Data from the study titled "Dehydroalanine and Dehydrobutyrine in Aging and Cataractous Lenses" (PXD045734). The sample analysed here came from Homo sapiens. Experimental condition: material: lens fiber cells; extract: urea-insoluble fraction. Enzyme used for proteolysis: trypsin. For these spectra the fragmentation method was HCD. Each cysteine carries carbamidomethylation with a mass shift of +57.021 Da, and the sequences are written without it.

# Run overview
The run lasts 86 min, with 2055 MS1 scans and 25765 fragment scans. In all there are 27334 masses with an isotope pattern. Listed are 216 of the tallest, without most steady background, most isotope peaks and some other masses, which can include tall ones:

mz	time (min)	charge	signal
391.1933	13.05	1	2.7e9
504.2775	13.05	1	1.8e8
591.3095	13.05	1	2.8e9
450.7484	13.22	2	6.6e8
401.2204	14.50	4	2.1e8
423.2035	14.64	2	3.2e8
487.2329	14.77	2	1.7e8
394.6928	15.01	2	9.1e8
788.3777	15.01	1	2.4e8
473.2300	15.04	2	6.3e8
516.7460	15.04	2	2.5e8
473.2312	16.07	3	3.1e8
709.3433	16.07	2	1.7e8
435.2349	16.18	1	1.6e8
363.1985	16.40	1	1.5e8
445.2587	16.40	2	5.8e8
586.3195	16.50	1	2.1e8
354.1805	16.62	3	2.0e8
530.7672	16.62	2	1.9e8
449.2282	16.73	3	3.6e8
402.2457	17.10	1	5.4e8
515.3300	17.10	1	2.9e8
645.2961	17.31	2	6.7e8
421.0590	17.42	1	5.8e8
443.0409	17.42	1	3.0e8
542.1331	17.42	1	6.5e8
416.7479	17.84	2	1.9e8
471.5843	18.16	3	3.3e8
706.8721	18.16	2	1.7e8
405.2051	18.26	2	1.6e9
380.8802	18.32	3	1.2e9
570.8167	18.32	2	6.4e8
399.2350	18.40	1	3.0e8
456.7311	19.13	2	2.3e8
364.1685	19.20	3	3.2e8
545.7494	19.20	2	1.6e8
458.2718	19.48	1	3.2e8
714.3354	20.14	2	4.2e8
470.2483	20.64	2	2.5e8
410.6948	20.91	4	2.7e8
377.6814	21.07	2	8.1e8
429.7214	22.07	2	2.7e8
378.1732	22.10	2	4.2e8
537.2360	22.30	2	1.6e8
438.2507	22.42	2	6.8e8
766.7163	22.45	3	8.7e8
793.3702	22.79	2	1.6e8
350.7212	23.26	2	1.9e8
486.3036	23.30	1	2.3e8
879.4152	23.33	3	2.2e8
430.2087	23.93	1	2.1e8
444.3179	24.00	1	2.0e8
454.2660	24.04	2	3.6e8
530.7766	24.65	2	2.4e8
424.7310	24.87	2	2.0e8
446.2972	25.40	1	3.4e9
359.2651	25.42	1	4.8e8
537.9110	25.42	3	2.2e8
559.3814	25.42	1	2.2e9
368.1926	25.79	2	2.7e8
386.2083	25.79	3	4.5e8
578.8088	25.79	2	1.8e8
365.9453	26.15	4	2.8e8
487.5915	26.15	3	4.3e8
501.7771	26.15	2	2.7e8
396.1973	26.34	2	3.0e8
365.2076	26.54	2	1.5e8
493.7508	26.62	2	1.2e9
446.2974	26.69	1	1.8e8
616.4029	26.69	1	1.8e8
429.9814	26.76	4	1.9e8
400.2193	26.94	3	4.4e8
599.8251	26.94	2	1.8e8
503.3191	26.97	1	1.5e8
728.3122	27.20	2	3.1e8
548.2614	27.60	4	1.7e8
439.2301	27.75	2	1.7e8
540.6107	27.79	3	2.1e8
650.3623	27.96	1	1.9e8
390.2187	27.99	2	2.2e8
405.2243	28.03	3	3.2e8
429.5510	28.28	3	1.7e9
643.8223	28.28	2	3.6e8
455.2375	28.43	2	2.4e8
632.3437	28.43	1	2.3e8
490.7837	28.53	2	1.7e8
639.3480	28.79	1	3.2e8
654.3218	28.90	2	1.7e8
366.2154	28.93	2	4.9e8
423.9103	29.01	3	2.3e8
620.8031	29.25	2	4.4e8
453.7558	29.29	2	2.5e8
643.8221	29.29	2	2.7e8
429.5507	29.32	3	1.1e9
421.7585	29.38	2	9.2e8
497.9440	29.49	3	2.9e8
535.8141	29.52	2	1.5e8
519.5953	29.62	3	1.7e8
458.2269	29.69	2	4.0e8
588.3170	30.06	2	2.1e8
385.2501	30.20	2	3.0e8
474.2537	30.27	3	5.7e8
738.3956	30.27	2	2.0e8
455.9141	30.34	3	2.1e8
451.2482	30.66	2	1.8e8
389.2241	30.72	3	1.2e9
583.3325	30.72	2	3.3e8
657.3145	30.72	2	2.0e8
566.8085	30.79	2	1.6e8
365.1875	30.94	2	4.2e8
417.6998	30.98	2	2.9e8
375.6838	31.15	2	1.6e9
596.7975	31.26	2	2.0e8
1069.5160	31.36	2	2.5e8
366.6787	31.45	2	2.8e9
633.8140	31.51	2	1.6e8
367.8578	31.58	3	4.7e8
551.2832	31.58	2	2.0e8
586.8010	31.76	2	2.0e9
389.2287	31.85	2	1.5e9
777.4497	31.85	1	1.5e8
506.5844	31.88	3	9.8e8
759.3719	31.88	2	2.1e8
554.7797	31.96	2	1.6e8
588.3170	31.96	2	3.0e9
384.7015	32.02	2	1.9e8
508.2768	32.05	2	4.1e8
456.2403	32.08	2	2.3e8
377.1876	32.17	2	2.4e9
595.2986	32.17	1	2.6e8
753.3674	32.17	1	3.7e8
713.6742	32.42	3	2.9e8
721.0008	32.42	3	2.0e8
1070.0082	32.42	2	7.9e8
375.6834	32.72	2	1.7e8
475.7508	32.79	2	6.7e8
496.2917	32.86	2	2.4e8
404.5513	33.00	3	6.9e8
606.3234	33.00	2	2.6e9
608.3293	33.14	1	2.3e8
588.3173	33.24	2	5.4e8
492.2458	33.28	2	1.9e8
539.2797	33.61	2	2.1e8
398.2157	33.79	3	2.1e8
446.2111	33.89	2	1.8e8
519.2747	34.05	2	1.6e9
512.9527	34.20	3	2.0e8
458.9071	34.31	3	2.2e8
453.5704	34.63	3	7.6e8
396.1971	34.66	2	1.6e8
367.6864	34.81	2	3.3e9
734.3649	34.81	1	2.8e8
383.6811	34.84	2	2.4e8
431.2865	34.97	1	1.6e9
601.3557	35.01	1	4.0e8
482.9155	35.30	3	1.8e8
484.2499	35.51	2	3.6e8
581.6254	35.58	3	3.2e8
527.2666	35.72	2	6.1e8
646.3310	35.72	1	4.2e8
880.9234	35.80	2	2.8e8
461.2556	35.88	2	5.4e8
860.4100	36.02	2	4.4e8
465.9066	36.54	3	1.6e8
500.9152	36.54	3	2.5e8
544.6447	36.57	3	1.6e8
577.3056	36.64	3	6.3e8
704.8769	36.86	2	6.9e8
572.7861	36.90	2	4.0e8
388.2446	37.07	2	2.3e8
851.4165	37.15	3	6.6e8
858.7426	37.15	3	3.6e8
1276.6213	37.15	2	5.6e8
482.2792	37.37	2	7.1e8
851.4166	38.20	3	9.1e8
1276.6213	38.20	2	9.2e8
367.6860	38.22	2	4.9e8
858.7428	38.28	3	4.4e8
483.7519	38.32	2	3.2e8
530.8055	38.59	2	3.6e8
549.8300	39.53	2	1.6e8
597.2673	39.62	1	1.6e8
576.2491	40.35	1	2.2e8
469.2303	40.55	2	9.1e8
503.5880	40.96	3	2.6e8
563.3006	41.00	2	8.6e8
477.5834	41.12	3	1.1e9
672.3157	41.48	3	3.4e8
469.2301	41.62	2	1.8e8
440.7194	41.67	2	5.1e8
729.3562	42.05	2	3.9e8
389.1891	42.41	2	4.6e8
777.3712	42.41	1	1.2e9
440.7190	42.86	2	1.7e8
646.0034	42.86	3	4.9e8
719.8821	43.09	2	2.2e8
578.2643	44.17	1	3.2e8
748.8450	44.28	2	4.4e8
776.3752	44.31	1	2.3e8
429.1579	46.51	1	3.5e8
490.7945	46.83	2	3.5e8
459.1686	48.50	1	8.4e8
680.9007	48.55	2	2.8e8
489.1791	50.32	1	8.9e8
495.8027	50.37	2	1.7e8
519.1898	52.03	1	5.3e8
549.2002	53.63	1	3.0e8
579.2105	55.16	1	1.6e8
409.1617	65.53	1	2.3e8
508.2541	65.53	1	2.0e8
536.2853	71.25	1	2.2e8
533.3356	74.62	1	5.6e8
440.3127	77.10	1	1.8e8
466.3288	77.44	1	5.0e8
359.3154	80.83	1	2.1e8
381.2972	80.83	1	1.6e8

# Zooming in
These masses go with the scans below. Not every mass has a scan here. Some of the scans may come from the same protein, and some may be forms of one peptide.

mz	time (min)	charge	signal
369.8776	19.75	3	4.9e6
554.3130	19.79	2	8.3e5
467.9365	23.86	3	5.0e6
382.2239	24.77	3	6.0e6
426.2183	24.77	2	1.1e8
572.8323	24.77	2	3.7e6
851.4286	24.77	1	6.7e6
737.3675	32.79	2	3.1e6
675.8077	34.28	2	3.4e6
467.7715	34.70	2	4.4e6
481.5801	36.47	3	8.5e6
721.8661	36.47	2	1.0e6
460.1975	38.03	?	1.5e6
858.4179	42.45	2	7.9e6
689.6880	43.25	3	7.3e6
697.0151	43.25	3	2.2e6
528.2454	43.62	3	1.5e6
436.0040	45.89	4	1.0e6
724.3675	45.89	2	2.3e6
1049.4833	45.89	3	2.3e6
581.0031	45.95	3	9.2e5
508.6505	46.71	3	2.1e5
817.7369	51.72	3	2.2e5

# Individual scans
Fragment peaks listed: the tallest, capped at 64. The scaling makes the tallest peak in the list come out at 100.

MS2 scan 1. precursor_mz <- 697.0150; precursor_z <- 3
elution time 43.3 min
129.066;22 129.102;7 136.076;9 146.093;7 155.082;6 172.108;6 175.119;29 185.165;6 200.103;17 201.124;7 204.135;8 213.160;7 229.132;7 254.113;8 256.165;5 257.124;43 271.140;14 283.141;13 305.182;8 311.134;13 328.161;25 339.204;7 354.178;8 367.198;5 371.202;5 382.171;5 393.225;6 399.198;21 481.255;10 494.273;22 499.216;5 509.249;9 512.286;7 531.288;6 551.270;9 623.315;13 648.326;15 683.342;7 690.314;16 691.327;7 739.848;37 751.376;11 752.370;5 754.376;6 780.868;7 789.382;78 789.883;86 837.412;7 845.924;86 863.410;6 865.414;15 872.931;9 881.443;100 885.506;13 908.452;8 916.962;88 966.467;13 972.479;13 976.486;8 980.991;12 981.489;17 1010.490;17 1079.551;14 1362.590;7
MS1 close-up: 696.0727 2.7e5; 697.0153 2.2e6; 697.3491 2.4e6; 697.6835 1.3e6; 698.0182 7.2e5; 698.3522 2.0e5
Fragment assignments:
m/z 175.119: y1
m/z 393.225: y3
m/z 494.273: y4
m/z 623.315: y5
m/z 751.376: y6
m/z 865.414: y7
m/z 966.467: y8
m/z 1079.551: y9
m/z 690.314: y11(2+)
m/z 739.848: y12(2+)
m/z 789.382: y13(2+)
m/z 845.924: y14(2+)
m/z 881.443: y15(2+)
m/z 916.962: y16(2+)
m/z 980.991: y17(2+)
m/z 129.066: b2
m/z 257.124: b3
m/z 328.161: b4
m/z 399.198: b5
m/z 512.286: b6
m/z 1010.490: b10
m/z 1362.590: y11-NH3
m/z 780.868: y13-NH3(2+)
m/z 837.412: y14-NH3(2+)
m/z 872.931: y15-NH3(2+)
m/z 908.452: y16-NH3(2+)
m/z 972.479: y17-NH3(2+)
m/z 311.134: b4-NH3
m/z 382.171: b5-NH3
m/z 229.132: a3
m/z 371.202: a5
m/z 172.108: internal AQ-CO
m/z 185.165: internal IV-CO
m/z 200.103: internal AQ
m/z 213.160: internal IV
m/z 256.165: internal AAI
m/z 271.140: internal AQA
m/z 499.216: internal VVYD(na)
m/z 136.076: immonium Y
m/z 789.883: y13(2+) isotope
m/z 981.489: y17(2+) isotope
ID: GAQAAIVVYDITNQETFAR with a sodium ion in place of a proton (+21.982 Da) (unlocalised) (probable)

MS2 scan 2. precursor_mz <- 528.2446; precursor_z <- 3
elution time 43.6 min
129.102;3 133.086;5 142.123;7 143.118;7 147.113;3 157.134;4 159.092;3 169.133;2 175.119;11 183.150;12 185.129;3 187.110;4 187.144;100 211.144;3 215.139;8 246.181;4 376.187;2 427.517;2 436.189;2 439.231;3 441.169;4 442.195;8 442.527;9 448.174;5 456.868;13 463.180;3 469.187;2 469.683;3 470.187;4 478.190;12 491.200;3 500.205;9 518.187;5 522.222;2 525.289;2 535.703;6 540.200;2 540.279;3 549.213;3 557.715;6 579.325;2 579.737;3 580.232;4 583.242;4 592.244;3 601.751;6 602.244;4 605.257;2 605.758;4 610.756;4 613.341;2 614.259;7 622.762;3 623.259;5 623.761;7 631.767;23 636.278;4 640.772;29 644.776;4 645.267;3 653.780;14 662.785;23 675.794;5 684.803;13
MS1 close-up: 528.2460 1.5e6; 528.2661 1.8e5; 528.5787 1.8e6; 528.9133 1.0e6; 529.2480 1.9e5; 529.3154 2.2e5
Fragment assignments:
m/z 175.119: y1
m/z 439.231: y3
m/z 540.279: y4
m/z 579.737: y9(2+)
m/z 636.278: y10(2+)
m/z 684.803: y11(2+)
m/z 456.868: y11(3+)
m/z 215.139: b2
m/z 675.794: y11-H2O(2+)
m/z 187.144: a2
ID: TIPIDGNFFTYTR, carrying a calcium ion in place of two protons (+37.947 Da) at an undetermined site (possible)

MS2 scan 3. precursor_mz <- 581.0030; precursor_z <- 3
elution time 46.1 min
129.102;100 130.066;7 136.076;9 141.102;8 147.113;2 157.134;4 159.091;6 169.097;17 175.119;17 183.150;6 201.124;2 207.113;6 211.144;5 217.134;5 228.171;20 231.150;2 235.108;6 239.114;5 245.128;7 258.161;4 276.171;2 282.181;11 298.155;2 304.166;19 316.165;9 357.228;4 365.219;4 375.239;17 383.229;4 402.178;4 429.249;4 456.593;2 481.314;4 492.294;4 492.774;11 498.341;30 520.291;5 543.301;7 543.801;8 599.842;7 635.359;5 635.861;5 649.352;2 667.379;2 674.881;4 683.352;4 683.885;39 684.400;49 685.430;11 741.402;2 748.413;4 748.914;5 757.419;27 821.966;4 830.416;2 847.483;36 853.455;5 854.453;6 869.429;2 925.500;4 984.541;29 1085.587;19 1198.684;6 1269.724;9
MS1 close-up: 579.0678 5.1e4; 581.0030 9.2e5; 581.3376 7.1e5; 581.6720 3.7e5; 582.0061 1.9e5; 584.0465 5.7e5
Fragment assignments:
m/z 175.119: y1
m/z 498.341: y4
m/z 847.483: y6
m/z 984.541: y7
m/z 492.774: y7(2+)
m/z 1085.587: y8
m/z 543.301: y8(2+)
m/z 1198.684: y9
m/z 599.842: y9(2+)
m/z 635.359: y10(2+)
m/z 683.885: y11(2+)
m/z 757.419: y12(2+)
m/z 228.171: b2
m/z 375.239: b3
m/z 481.314: y4-NH3
m/z 674.881: y11-H2O(2+)
m/z 748.413: y12-H2O(2+)
m/z 748.914: y12-NH3(2+)
m/z 211.144: b2-NH3
m/z 357.228: b3-H2O
m/z 520.291: b9-H2O(2+)
m/z 141.102: internal PA-CO
m/z 169.097: internal PA
m/z 217.134: internal FP-CO
m/z 239.114: internal TH
m/z 245.128: internal FP
m/z 276.171: internal KF
m/z 282.181: internal PAL
m/z 316.165: internal FPA
m/z 383.229: internal PALT
m/z 402.178: internal THY
m/z 429.249: internal FPAL
m/z 683.352: internal PALTHY
m/z 136.076: immonium Y
m/z 159.091: immonium W
m/z 543.801: y8(2+) isotope
m/z 635.861: y10(2+) isotope
ID: VKFPALTHYWPLIR (confident)

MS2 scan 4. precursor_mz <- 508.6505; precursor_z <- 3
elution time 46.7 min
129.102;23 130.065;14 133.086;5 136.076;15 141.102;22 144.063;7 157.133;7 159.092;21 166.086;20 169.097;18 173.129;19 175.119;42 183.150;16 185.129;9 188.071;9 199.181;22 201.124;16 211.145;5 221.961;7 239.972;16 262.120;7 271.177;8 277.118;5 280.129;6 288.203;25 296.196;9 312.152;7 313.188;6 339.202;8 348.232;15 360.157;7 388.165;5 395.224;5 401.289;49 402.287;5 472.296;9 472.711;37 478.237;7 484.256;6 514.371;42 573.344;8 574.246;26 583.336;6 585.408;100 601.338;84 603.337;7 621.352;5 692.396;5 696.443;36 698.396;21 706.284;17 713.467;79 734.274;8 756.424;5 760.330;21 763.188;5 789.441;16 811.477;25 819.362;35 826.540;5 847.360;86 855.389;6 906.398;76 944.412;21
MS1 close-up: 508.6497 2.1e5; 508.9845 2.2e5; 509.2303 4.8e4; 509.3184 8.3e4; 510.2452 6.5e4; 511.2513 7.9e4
Fragment assignments:
m/z 175.119: y1
m/z 288.203: y2
m/z 401.289: y3
m/z 514.371: y4
m/z 585.408: y5
m/z 713.467: y6
m/z 472.296: b4
m/z 601.338: b5
m/z 698.396: b6
m/z 811.477: b7
m/z 271.177: y2-NH3
m/z 696.443: y6-NH3
m/z 573.344: a5
m/z 157.133: internal AI-CO
m/z 183.150: internal PL-CO
m/z 185.129: internal AI
m/z 211.145: internal PL
m/z 313.188: internal LQA
m/z 339.202: internal PLQ
m/z 360.157: internal MVE
ID: KLMVEPLQAILIR (confident)

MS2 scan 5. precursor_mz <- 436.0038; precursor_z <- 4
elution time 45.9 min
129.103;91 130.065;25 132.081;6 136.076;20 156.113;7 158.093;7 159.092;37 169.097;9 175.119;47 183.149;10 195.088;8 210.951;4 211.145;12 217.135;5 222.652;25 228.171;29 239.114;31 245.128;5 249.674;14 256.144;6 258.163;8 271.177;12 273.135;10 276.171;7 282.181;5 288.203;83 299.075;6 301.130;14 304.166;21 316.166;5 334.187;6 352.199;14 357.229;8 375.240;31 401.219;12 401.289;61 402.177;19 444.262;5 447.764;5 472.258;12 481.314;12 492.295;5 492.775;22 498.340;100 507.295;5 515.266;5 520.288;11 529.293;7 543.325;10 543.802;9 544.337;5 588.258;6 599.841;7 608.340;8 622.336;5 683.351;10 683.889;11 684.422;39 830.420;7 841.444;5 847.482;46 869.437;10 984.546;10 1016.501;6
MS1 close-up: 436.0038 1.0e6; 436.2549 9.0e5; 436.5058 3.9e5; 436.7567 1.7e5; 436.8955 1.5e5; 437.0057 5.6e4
The same neutral mass as scan 3, in a different charge state and at about the same time. Recurring here: scan 3's b3, y1, y4, y6, y7, y7(2+), y9(2+) and y11(2+).
Fragment assignments:
m/z 175.119: y1
m/z 288.203: y2
m/z 401.289: y3
m/z 498.340: y4
m/z 249.674: y4(2+)
m/z 684.422: y5
m/z 847.482: y6
m/z 984.546: y7
m/z 492.775: y7(2+)
m/z 599.841: y9(2+)
m/z 683.889: y11(2+)
m/z 228.171: b2
m/z 375.240: b3
m/z 543.325: b5
m/z 447.764: b8(2+)
m/z 529.293: b9(2+)
m/z 622.336: b10(2+)
m/z 158.093: y1-NH3
m/z 271.177: y2-NH3
m/z 481.314: y4-NH3
m/z 211.145: b2-NH3
m/z 357.229: b3-H2O
m/z 520.288: b9-H2O(2+)
m/z 169.097: internal PA
m/z 217.135: internal FP-CO
m/z 239.114: internal TH
m/z 245.128: internal FP
m/z 273.135: internal HY-CO
m/z 276.171: internal KF
m/z 282.181: internal PAL
m/z 301.130: internal HY
m/z 316.166: internal FPA
m/z 334.187: internal LTH-H2O
m/z 352.199: internal LTH
m/z 402.177: internal THY
m/z 444.262: internal KFPA
m/z 588.258: internal THYW
m/z 683.351: internal PALTHY
m/z 136.076: immonium Y
m/z 159.092: immonium W
ID: VKFPALTHYWPLIR (confident)

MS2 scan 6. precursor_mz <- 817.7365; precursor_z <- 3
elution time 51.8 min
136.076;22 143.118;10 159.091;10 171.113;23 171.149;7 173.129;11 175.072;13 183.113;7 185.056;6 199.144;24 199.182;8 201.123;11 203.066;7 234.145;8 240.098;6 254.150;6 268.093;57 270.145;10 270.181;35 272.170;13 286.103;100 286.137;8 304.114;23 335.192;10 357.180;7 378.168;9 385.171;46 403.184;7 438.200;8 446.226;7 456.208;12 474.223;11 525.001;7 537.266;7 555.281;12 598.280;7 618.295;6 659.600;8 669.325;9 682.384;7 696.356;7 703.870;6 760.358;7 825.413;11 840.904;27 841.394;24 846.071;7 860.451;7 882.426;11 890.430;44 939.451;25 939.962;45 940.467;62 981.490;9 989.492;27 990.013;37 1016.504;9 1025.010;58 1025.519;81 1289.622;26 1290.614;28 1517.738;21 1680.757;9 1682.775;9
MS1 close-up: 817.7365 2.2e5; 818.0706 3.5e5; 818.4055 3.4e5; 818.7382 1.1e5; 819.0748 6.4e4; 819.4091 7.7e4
Fragment assignments:
m/z 234.145: y2
m/z 335.192: y3
m/z 825.413: y7
m/z 939.451: y8
m/z 1517.738: y13
m/z 1680.757: y14
m/z 840.904: y14(2+)
m/z 890.430: y15(2+)
m/z 939.962: y16(2+)
m/z 989.492: y17(2+)
m/z 1025.010: y18(2+)
m/z 203.066: b2
m/z 304.114: b3
m/z 403.184: b4
m/z 474.223: b5
m/z 159.091: y3-H2O(2+)
m/z 446.226: y4-NH3
m/z 1016.504: y18-NH3(2+)
m/z 185.056: b2-H2O
m/z 286.103: b3-H2O
m/z 385.171: b4-H2O
m/z 456.208: b5-H2O
m/z 555.281: b6-H2O
m/z 175.072: a2
m/z 143.118: internal VA-CO
m/z 171.113: internal VA
m/z 171.149: internal VV-CO
m/z 173.129: internal TV-CO
m/z 183.113: internal TV-H2O
m/z 199.144: internal VV
m/z 201.123: internal TV
m/z 270.181: internal VAV
m/z 136.076: immonium Y
m/z 940.467: y16(2+) isotope
m/z 1025.519: y18(2+) isotope
ID: DSTVAVVVYDITNLNSFQQTSK with a sodium ion in place of a proton (+21.982 Da); the site is not settled (probable)

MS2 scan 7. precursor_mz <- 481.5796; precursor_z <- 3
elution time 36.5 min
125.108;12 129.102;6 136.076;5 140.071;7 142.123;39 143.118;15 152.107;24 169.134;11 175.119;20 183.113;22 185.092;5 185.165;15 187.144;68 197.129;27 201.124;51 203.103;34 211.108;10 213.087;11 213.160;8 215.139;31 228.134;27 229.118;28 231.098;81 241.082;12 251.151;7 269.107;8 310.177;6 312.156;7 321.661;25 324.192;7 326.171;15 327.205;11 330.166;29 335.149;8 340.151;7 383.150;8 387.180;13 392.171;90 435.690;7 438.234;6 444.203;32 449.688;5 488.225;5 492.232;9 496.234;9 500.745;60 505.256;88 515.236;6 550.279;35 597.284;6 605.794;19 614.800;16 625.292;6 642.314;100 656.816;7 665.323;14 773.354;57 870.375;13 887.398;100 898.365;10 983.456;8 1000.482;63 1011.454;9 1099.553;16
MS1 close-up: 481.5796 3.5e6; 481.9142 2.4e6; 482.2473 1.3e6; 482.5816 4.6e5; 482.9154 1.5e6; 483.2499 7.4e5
Fragment assignments:
m/z 175.119: y1
m/z 335.149: y2
m/z 392.171: y3
m/z 505.256: y4
m/z 642.314: y5
m/z 321.661: y5(2+)
m/z 773.354: y6
m/z 387.180: y6(2+)
m/z 887.398: y7
m/z 444.203: y7(2+)
m/z 1000.482: y8
m/z 500.745: y8(2+)
m/z 1099.553: y9
m/z 550.279: y9(2+)
m/z 614.800: y10(2+)
m/z 665.323: y11(2+)
m/z 215.139: b2
m/z 488.225: y4-NH3
m/z 625.292: y5-NH3
m/z 870.375: y7-NH3
m/z 435.690: y7-NH3(2+)
m/z 983.456: y8-NH3
m/z 492.232: y8-NH3(2+)
m/z 605.794: y10-H2O(2+)
m/z 656.816: y11-NH3(2+)
m/z 197.129: b2-H2O
m/z 326.171: b3-H2O
m/z 187.144: a2
m/z 185.165: internal VL-CO
m/z 201.124: internal EV-CO
m/z 203.103: internal TE-CO
m/z 211.108: internal EV-H2O
m/z 213.087: internal TE-H2O
m/z 213.160: internal VL
m/z 228.134: internal LN
m/z 229.118: internal EV
m/z 231.098: internal TE
m/z 251.151: internal HL
m/z 269.107: internal MH
m/z 312.156: internal TEV-H2O
m/z 327.205: internal VLN
m/z 330.166: internal TEV
m/z 383.150: internal NMH
m/z 496.234: internal LNMH
ID: LTEVLNMHLGCR (confident)

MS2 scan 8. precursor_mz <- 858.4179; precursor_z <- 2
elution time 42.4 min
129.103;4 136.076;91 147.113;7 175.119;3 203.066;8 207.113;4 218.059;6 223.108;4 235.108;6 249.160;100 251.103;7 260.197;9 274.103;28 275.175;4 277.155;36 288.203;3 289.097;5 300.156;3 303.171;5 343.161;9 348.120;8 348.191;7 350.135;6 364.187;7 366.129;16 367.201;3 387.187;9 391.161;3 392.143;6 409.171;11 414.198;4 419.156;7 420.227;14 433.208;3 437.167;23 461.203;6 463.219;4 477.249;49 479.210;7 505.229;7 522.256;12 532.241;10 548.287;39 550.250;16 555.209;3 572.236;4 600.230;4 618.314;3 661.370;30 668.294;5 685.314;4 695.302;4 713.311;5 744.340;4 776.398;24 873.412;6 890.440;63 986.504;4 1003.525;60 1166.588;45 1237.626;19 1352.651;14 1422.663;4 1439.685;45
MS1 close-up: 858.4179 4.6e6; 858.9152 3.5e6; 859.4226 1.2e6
Fragment assignments:
m/z 147.113: y1
m/z 260.197: y2
m/z 420.227: y3
m/z 477.249: y4
m/z 548.287: y5
m/z 661.370: y6
m/z 776.398: y7
m/z 890.440: y8
m/z 1003.525: y9
m/z 1166.588: y10
m/z 1237.626: y11
m/z 1352.651: y12
m/z 1439.685: y13
m/z 277.155: b2
m/z 364.187: b3
m/z 479.210: b4
m/z 550.250: b5
m/z 713.311: b6
m/z 129.103: y1-H2O
m/z 873.412: y8-NH3
m/z 986.504: y9-NH3
m/z 1422.663: y13-NH3
m/z 461.203: b4-H2O
m/z 532.241: b5-H2O
m/z 695.302: b6-H2O
m/z 249.160: a2
m/z 522.256: a5
m/z 685.314: a6
m/z 203.066: internal SN(deam)
m/z 207.113: internal AY-CO
m/z 218.059: internal GC
m/z 223.108: internal YS-CO
m/z 235.108: internal AY
m/z 251.103: internal YS
m/z 274.103: internal SN(deam)A
m/z 289.097: internal AGC
m/z 300.156: internal DLA
m/z 343.161: internal LND
m/z 348.120: internal YSN(deam)-H2O
m/z 348.191: internal AYL
m/z 350.135: internal N(deam)AY
m/z 366.129: internal YSN(deam)
m/z 414.198: internal NDLA
m/z 437.167: internal YSN(deam)A
m/z 463.219: internal N(deam)AYL
m/z 136.076: immonium Y
ID: LYSN(deam)AYLNDLAGCIK (confident)

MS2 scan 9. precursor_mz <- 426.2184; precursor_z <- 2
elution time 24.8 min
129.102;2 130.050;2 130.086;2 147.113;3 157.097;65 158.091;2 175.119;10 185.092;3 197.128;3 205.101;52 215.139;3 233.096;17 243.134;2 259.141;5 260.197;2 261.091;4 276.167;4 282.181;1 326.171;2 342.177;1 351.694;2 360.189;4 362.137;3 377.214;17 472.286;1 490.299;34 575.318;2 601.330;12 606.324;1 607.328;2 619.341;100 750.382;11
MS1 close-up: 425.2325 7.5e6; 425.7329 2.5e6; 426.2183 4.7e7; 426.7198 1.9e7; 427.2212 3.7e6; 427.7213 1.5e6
Fragment assignments:
m/z 175.119: y1
m/z 276.167: y2
m/z 377.214: y3
m/z 490.299: y4
m/z 619.341: y5
m/z 750.382: y6
m/z 233.096: b2
m/z 362.137: b3
m/z 158.091: y1-NH3
m/z 259.141: y2-NH3
m/z 360.189: y3-NH3
m/z 472.286: y4-H2O
m/z 601.330: y5-H2O
m/z 205.101: a2
m/z 197.128: internal LT-H2O
m/z 215.139: internal LT
m/z 243.134: internal EL
m/z 261.091: internal ME
ID: TMELTTR (confident)

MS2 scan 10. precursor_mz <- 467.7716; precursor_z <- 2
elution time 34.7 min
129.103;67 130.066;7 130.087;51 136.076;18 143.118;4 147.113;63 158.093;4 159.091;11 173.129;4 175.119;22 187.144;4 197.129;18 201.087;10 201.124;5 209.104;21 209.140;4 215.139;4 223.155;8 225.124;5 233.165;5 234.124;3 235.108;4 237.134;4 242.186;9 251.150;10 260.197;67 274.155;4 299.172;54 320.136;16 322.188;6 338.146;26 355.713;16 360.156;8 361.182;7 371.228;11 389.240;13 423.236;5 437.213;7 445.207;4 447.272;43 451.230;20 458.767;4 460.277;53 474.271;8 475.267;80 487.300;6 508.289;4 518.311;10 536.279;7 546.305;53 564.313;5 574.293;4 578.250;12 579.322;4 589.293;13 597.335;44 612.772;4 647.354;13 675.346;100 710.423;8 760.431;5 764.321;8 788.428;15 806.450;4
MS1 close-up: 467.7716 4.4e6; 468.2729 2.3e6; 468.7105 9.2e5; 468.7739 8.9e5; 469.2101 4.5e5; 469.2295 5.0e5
Fragment assignments:
m/z 147.113: y1
m/z 260.197: y2
m/z 389.240: y3
m/z 546.305: b4
m/z 675.346: b5
m/z 788.428: b6
m/z 129.103: y1-H2O
m/z 130.087: y1-NH3
m/z 242.186: y2-H2O
m/z 371.228: y3-H2O
m/z 518.311: a4
m/z 647.354: a5
m/z 458.767: p-H2O(2+)
ID: M(diox)LLREIK (likely)

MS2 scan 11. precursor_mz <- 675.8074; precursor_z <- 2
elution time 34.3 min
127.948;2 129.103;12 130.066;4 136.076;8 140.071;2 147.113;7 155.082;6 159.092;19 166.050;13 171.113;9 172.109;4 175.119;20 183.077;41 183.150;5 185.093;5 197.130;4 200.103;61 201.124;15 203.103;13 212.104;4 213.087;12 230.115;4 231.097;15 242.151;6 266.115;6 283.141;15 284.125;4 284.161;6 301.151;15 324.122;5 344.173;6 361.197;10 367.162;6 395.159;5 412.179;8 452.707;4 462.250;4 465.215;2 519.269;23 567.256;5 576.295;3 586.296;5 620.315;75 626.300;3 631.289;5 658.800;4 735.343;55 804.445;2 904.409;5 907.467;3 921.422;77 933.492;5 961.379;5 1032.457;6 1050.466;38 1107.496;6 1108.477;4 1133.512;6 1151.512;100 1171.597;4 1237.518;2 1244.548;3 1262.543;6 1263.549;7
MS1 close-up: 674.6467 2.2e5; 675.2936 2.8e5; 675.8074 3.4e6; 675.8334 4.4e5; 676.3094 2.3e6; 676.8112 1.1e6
Fragment assignments:
m/z 175.119: y1
m/z 361.197: y2
m/z 462.250: y3
m/z 519.269: y4
m/z 620.315: y5
m/z 735.343: y6
m/z 921.422: y7
m/z 1050.466: y8
m/z 1151.512: y9
m/z 200.103: b2
m/z 301.151: b3
m/z 344.173: y2-NH3
m/z 452.707: y7-NH3(2+)
m/z 1032.457: y8-H2O
m/z 1133.512: y9-H2O
m/z 567.256: y9-H2O(2+)
m/z 1262.543: y10-NH3
m/z 631.289: y10-H2O(2+)
m/z 183.077: b2-NH3
m/z 283.141: b3-H2O
m/z 284.125: b3-NH3
m/z 412.179: b4-H2O
m/z 172.109: a2
m/z 203.103: internal TE-CO
m/z 212.104: internal QT-H2O
m/z 213.087: internal TE-H2O
m/z 230.115: internal QT
m/z 231.097: internal TE
m/z 159.092: immonium W
m/z 1263.549: y10-NH3 isotope
ID: AQTEWN(deam)TGTWR (confident)

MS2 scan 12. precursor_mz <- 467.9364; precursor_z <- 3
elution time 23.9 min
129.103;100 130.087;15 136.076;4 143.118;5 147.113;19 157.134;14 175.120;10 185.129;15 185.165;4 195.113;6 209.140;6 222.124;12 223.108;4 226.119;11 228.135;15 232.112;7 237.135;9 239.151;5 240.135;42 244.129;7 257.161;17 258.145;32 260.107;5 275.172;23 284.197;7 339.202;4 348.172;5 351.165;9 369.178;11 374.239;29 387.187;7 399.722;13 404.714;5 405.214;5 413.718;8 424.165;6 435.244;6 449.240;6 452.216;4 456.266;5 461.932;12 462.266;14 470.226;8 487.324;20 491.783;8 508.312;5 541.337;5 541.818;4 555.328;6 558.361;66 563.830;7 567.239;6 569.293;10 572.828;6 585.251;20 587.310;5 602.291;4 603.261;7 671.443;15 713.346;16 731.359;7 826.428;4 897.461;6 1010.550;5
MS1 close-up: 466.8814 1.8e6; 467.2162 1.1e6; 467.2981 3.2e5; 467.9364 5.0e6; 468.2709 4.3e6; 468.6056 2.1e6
Fragment assignments:
m/z 147.113: y1
m/z 275.172: y2
m/z 374.239: y3
m/z 487.324: y4
m/z 558.361: y5
m/z 671.443: y6
m/z 508.312: y9(2+)
m/z 572.828: y10(2+)
m/z 258.145: b2
m/z 387.187: b3
m/z 603.261: b5
m/z 731.359: b6
m/z 129.103: y1-H2O
m/z 130.087: y1-NH3
m/z 257.161: y2-H2O
m/z 541.337: y5-NH3
m/z 563.830: y10-H2O(2+)
m/z 240.135: b2-H2O
m/z 369.178: b3-H2O
m/z 470.226: b4-H2O
m/z 585.251: b5-H2O
m/z 713.346: b6-H2O
m/z 826.428: b7-H2O
m/z 413.718: b7-H2O(2+)
m/z 897.461: b8-H2O
m/z 449.240: b8-H2O(2+)
m/z 1010.550: b9-H2O
m/z 461.932: p-H2O(3+)
m/z 157.134: internal IA-CO
m/z 185.129: internal IA
m/z 228.135: internal VQ
m/z 244.129: internal DK
m/z 284.197: internal AIV
m/z 462.266: p-H2O(3+) isotope
ID: EKETDKIAIVQK (confident)

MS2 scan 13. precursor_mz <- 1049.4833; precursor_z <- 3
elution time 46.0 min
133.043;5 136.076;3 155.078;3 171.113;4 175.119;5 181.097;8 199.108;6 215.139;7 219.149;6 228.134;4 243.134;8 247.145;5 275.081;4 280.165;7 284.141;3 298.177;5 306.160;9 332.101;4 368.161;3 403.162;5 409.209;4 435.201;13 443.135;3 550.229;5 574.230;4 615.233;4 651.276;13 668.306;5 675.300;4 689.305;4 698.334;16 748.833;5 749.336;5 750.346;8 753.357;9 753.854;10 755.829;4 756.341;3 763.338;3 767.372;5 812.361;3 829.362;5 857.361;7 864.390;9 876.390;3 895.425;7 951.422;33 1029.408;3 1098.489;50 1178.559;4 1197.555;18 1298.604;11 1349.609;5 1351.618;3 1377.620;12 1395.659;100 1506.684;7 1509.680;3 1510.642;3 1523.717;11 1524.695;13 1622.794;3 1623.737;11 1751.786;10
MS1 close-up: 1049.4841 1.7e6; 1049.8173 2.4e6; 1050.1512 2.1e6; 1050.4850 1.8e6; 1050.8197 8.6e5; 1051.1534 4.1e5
Fragment assignments:
m/z 175.119: y1
m/z 306.160: y2
m/z 435.201: y3
m/z 550.229: y4
m/z 651.276: y5
m/z 750.346: y6
m/z 864.390: y7
m/z 951.422: y8
m/z 1098.489: y9
m/z 1197.555: y10
m/z 1298.604: y11
m/z 1395.659: y12
m/z 698.334: y12(2+)
m/z 1523.717: y13
m/z 1622.794: y14
m/z 243.134: b2
m/z 403.162: b3
m/z 574.230: b6
m/z 857.361: b8
m/z 1029.408: b10
m/z 689.305: b13(2+)
m/z 1623.737: b15
m/z 812.361: b15(2+)
m/z 1751.786: b16
m/z 876.390: b16(2+)
m/z 1506.684: y13-NH3
m/z 753.357: y13-H2O(2+)
m/z 753.854: y13-NH3(2+)
m/z 215.139: a2
m/z 829.362: a8
m/z 171.113: internal PT-CO
m/z 181.097: internal PT-H2O
m/z 199.108: internal PT
m/z 219.149: internal FV-CO
m/z 228.134: internal VQ
m/z 247.145: internal FV
m/z 275.081: internal CGG
m/z 280.165: internal PTV-H2O
m/z 284.141: internal PW
m/z 298.177: internal PTV
m/z 332.101: internal CGGG
m/z 368.161: internal GYF
m/z 133.043: immonium C(cam)
m/z 136.076: immonium Y
ID: LECGGGPWGN(deam)KGYFVQPTVFSNVTDEMR (probable)

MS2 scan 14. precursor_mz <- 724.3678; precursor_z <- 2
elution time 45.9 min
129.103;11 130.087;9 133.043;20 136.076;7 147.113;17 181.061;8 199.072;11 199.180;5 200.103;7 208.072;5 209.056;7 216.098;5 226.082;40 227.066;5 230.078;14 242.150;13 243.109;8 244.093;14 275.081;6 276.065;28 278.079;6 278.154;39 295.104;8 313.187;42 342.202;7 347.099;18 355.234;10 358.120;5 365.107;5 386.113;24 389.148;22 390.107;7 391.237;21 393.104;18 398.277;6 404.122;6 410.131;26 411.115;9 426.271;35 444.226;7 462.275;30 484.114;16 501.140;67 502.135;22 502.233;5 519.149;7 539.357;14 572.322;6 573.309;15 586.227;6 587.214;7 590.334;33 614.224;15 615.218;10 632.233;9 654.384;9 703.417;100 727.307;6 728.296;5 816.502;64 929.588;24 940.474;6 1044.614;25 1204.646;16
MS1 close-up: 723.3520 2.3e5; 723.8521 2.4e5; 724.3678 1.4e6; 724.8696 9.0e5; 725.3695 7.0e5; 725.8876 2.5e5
Fragment assignments:
m/z 147.113: y1
m/z 278.154: y2
m/z 391.237: y3
m/z 462.275: y4
m/z 590.334: y5
m/z 703.417: y6
m/z 816.502: y7
m/z 929.588: y8
m/z 1044.614: y9
m/z 1204.646: y10
m/z 244.093: b2
m/z 404.122: b3
m/z 519.149: b4
m/z 632.233: b5
m/z 129.103: y1-H2O
m/z 130.087: y1-NH3
m/z 573.309: y5-NH3
m/z 226.082: b2-H2O
m/z 227.066: b2-NH3
m/z 386.113: b3-H2O
m/z 501.140: b4-H2O
m/z 614.224: b5-H2O
m/z 727.307: b6-H2O
m/z 728.296: b6-NH3
m/z 216.098: a2
m/z 200.103: internal QA
m/z 242.150: internal IQ
m/z 275.081: internal NC
m/z 276.065: internal CD
m/z 313.187: internal IQA
m/z 342.202: internal DLI
m/z 355.234: internal IIQ
m/z 389.148: internal CDL
m/z 390.107: internal NCD
m/z 426.271: internal IIQA
m/z 444.226: internal QAIM
m/z 502.233: internal CDLI
m/z 133.043: immonium C(cam)
ID: ENCDLIIQAIMK (confident)

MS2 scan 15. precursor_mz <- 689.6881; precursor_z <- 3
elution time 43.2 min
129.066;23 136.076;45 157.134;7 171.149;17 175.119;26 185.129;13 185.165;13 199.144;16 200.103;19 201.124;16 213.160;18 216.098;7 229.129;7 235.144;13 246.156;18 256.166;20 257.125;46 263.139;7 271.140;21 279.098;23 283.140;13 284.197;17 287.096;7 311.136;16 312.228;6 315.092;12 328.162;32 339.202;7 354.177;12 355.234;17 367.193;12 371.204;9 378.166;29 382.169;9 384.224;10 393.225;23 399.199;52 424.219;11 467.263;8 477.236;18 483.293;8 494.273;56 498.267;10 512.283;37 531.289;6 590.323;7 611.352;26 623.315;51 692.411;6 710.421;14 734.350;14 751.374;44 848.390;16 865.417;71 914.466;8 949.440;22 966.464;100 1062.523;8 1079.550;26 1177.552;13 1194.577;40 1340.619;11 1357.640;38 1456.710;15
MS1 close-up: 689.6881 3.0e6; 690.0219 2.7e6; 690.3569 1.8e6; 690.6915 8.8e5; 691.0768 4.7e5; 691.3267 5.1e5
Relative to scan 1, the neutral mass is about 21.98 Da lighter. The peaks in common include that scan's y1, y3, y4, y5, y6, y7, y8 and y9.
Fragment assignments:
m/z 175.119: y1
m/z 246.156: y2
m/z 393.225: y3
m/z 494.273: y4
m/z 623.315: y5
m/z 751.374: y6
m/z 865.417: y7
m/z 966.464: y8
m/z 1079.550: y9
m/z 1194.577: y10
m/z 1357.640: y11
m/z 1456.710: y12
m/z 129.066: b2
m/z 257.125: b3
m/z 328.162: b4
m/z 399.199: b5
m/z 512.283: b6
m/z 611.352: b7
m/z 710.421: b8
m/z 734.350: y6-NH3
m/z 848.390: y7-NH3
m/z 949.440: y8-NH3
m/z 1062.523: y9-NH3
m/z 1177.552: y10-NH3
m/z 1340.619: y11-NH3
m/z 311.136: b4-NH3
m/z 382.169: b5-NH3
m/z 692.411: b8-H2O
m/z 229.129: a3
m/z 371.204: a5
m/z 157.134: internal AI-CO
m/z 171.149: internal VV-CO
m/z 185.129: internal AI
m/z 185.165: internal IV-CO
m/z 199.144: internal VV
m/z 200.103: internal AQ
m/z 213.160: internal IV
m/z 216.098: internal TN
m/z 235.144: internal VY-CO
m/z 256.166: internal AAI
m/z 263.139: internal VY
m/z 271.140: internal AQA
m/z 279.098: internal YD
m/z 284.197: internal AIV
m/z 312.228: internal IVV
m/z 355.234: internal AAIV
m/z 378.166: internal VYD
m/z 384.224: internal QAAI
m/z 477.236: internal VVYD
m/z 136.076: immonium Y
ID: GAQAAIVVYDITNQETFAR (confident)

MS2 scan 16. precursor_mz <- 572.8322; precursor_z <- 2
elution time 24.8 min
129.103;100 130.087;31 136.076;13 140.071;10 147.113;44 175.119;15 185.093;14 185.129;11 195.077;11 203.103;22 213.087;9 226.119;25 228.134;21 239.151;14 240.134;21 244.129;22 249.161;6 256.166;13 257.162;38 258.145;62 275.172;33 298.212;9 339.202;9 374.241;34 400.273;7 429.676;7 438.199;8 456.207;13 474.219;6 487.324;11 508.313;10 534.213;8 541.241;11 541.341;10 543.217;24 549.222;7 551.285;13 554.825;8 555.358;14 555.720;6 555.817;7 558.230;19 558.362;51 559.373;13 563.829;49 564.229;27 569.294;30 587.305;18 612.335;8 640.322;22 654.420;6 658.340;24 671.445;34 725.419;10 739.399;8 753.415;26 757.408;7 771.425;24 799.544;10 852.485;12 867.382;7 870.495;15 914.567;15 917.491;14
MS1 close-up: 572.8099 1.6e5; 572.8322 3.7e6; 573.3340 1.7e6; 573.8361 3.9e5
Against scan 12, this peptide measures about 257.14 Da lighter. Recurring here: scan 12's y1, y2, y3, y4, y5, y6 and y9(2+). Moved by the same mass: scan 12's b6 to 474.219 (b4 here).
Fragment assignments:
m/z 147.113: y1
m/z 275.172: y2
m/z 374.241: y3
m/z 487.324: y4
m/z 558.362: y5
m/z 671.445: y6
m/z 799.544: y7
m/z 400.273: y7(2+)
m/z 914.567: y8
m/z 508.313: y9(2+)
m/z 474.219: b4
m/z 587.305: b5
m/z 658.340: b6
m/z 771.425: b7
m/z 870.495: b8
m/z 129.103: y1-H2O
m/z 130.087: y1-NH3
m/z 257.162: y2-H2O
m/z 258.145: y2-NH3
m/z 541.341: y5-NH3
m/z 654.420: y6-NH3
m/z 213.087: b2-H2O
m/z 456.207: b4-H2O
m/z 569.294: b5-H2O
m/z 753.415: b7-H2O
m/z 852.485: b8-H2O
m/z 203.103: a2
m/z 563.829: p-H2O(2+)
m/z 185.129: internal IA
m/z 228.134: internal VQ
m/z 244.129: internal DK
m/z 298.212: internal IAI
ID: ETDKIAIVQK (confident)

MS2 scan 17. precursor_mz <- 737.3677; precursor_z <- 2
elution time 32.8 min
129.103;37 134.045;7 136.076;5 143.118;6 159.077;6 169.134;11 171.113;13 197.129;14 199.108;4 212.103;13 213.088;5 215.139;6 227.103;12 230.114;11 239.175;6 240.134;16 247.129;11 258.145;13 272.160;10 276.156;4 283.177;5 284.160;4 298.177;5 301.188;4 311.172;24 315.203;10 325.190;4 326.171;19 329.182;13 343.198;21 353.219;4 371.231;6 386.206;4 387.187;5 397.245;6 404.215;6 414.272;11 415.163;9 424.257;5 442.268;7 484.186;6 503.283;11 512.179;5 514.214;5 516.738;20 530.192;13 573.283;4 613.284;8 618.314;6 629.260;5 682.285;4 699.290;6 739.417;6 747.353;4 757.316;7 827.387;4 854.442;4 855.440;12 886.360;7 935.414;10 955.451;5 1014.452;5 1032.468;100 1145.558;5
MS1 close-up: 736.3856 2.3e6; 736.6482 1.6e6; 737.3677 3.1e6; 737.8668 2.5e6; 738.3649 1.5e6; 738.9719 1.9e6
Fragment assignments:
m/z 276.156: y2
m/z 404.215: y3
m/z 503.283: y4
m/z 618.314: y5
m/z 747.353: y6
m/z 935.414: y8
m/z 1032.468: y9
m/z 516.738: y9(2+)
m/z 1145.558: y10
m/z 573.283: y10(2+)
m/z 171.113: b2
m/z 258.145: b3
m/z 329.182: b4
m/z 442.268: b5
m/z 129.103: y1-H2O
m/z 386.206: y3-H2O
m/z 387.187: y3-NH3
m/z 1014.452: y9-H2O
m/z 240.134: b3-H2O
m/z 311.172: b4-H2O
m/z 424.257: b5-H2O
m/z 143.118: a2
m/z 301.188: a4
m/z 414.272: a5
m/z 159.077: internal AS
m/z 212.103: internal ASA-H2O
m/z 230.114: internal ASA
m/z 272.160: internal SAL
m/z 343.198: internal ASAL
m/z 415.163: internal PGME
m/z 530.192: internal PGMEN(deam)
m/z 629.260: internal PGMEN(deam)V
ID: VASALPGMEN(deam)VQEK (confident)

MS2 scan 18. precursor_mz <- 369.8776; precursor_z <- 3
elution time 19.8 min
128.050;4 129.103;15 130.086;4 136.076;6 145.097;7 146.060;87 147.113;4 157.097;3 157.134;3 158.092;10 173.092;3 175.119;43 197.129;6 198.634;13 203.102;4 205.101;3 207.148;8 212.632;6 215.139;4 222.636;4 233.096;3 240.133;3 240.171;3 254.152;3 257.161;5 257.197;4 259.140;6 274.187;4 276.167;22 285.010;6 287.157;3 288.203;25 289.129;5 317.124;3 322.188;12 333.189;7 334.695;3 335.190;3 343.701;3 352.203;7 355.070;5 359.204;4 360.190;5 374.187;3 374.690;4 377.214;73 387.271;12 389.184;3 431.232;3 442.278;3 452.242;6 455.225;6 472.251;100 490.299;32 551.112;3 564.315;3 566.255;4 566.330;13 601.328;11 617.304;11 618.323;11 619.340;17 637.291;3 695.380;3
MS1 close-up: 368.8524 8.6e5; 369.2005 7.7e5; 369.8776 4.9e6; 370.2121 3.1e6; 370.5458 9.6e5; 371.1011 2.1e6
Against scan 9, this peptide measures about 256.19 Da heavier. Shared peaks include that scan's y1, y2, y3, y4 and y5. Moved by the same mass: that scan's b3 to 618.323 (b5 here).
Fragment assignments:
m/z 175.119: y1
m/z 276.167: y2
m/z 377.214: y3
m/z 490.299: y4
m/z 619.340: y5
m/z 257.197: b2
m/z 129.103: b2(2+)
m/z 618.323: b5
m/z 158.092: y1-NH3
m/z 259.140: y2-NH3
m/z 359.204: y3-H2O
m/z 360.190: y3-NH3
m/z 601.328: y5-H2O
m/z 240.171: b2-NH3
m/z 197.129: internal LT-H2O
m/z 203.102: internal TT
m/z 205.101: internal TM-CO
m/z 215.139: internal LT
m/z 233.096: internal TM
ID: KKTMELTTR (confident)

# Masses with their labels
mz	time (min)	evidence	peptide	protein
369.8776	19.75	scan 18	KKTMELTTR	AQP5
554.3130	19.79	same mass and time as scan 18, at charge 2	KKTMELTTR	AQP5
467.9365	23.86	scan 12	EKETDKIAIVQK	SMCO3
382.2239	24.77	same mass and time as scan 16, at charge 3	ETDKIAIVQK	SMCO3
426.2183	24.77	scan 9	TMELTTR	AQP5
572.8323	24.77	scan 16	ETDKIAIVQK	SMCO3
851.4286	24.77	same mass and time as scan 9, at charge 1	TMELTTR	AQP5
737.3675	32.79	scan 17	VASALPGMEN(deam)VQEK	RAB6B
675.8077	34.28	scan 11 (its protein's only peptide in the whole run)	AQTEWN(deam)TGTWR	SCAMP4 (rests on one peptide)
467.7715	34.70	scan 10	M(diox)LLREIK (uncertain)	CUL2, if the peptide is right
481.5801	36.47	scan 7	LTEVLNMHLGCR	SMCO3
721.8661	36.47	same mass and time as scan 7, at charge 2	LTEVLNMHLGCR	SMCO3
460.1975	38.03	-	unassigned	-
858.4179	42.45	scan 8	LYSN(deam)AYLNDLAGCIK	ALDH1A1
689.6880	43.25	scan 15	GAQAAIVVYDITNQETFAR	RAB5B
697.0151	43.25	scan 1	GAQAAIVVYDITNQETFAR plus a sodium ion in place of a proton (+21.982 Da), site not determined	RAB5B
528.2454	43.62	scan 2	TIPIDGNFFTYTR plus a calcium ion in place of two protons (+37.947 Da), site not determined (only a guess)	ALDH1A1, if the peptide is right
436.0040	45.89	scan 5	VKFPALTHYWPLIR	ANKH
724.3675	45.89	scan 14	ENCDLIIQAIMK	SMCO3
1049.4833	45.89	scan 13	LECGGGPWGN(deam)KGYFVQPTVFSNVTDEMR	ALDH1A1
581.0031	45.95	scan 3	VKFPALTHYWPLIR	ANKH
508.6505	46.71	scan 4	KLMVEPLQAILIR	CUL2
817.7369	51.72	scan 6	DSTVAVVVYDITNLNSFQQTSK with a sodium ion in place of a proton (+21.982 Da); the site is not settled	RAB6B

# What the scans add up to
- Scans 6 and 17: 2 peptides of Ras-related protein Rab-6B (RAB6B, Q9NRW1). These scans cover residues 85-106 and 170-183 of its 208 residues.
- Scans 7, 12, 14 and 16: 4 peptides of Single-pass membrane and coiled-coil domain-containing protein 3 (SMCO3, A2RU48). These scans cover residues 39-50, 64-75 and 104-115 of its 225 residues.
- Scans 8 and 13: 2 peptides of Aldehyde dehydrogenase 1A1 (ALDH1A1, P00352). These scans cover residues 114-128 and 368-395 of its 501 residues. Scan 2 may belong here too.
- Scans 9 and 18: 2 peptides of Aquaporin-5 (AQP5, P55064). These scans cover residues 257-265 of its 265 residues.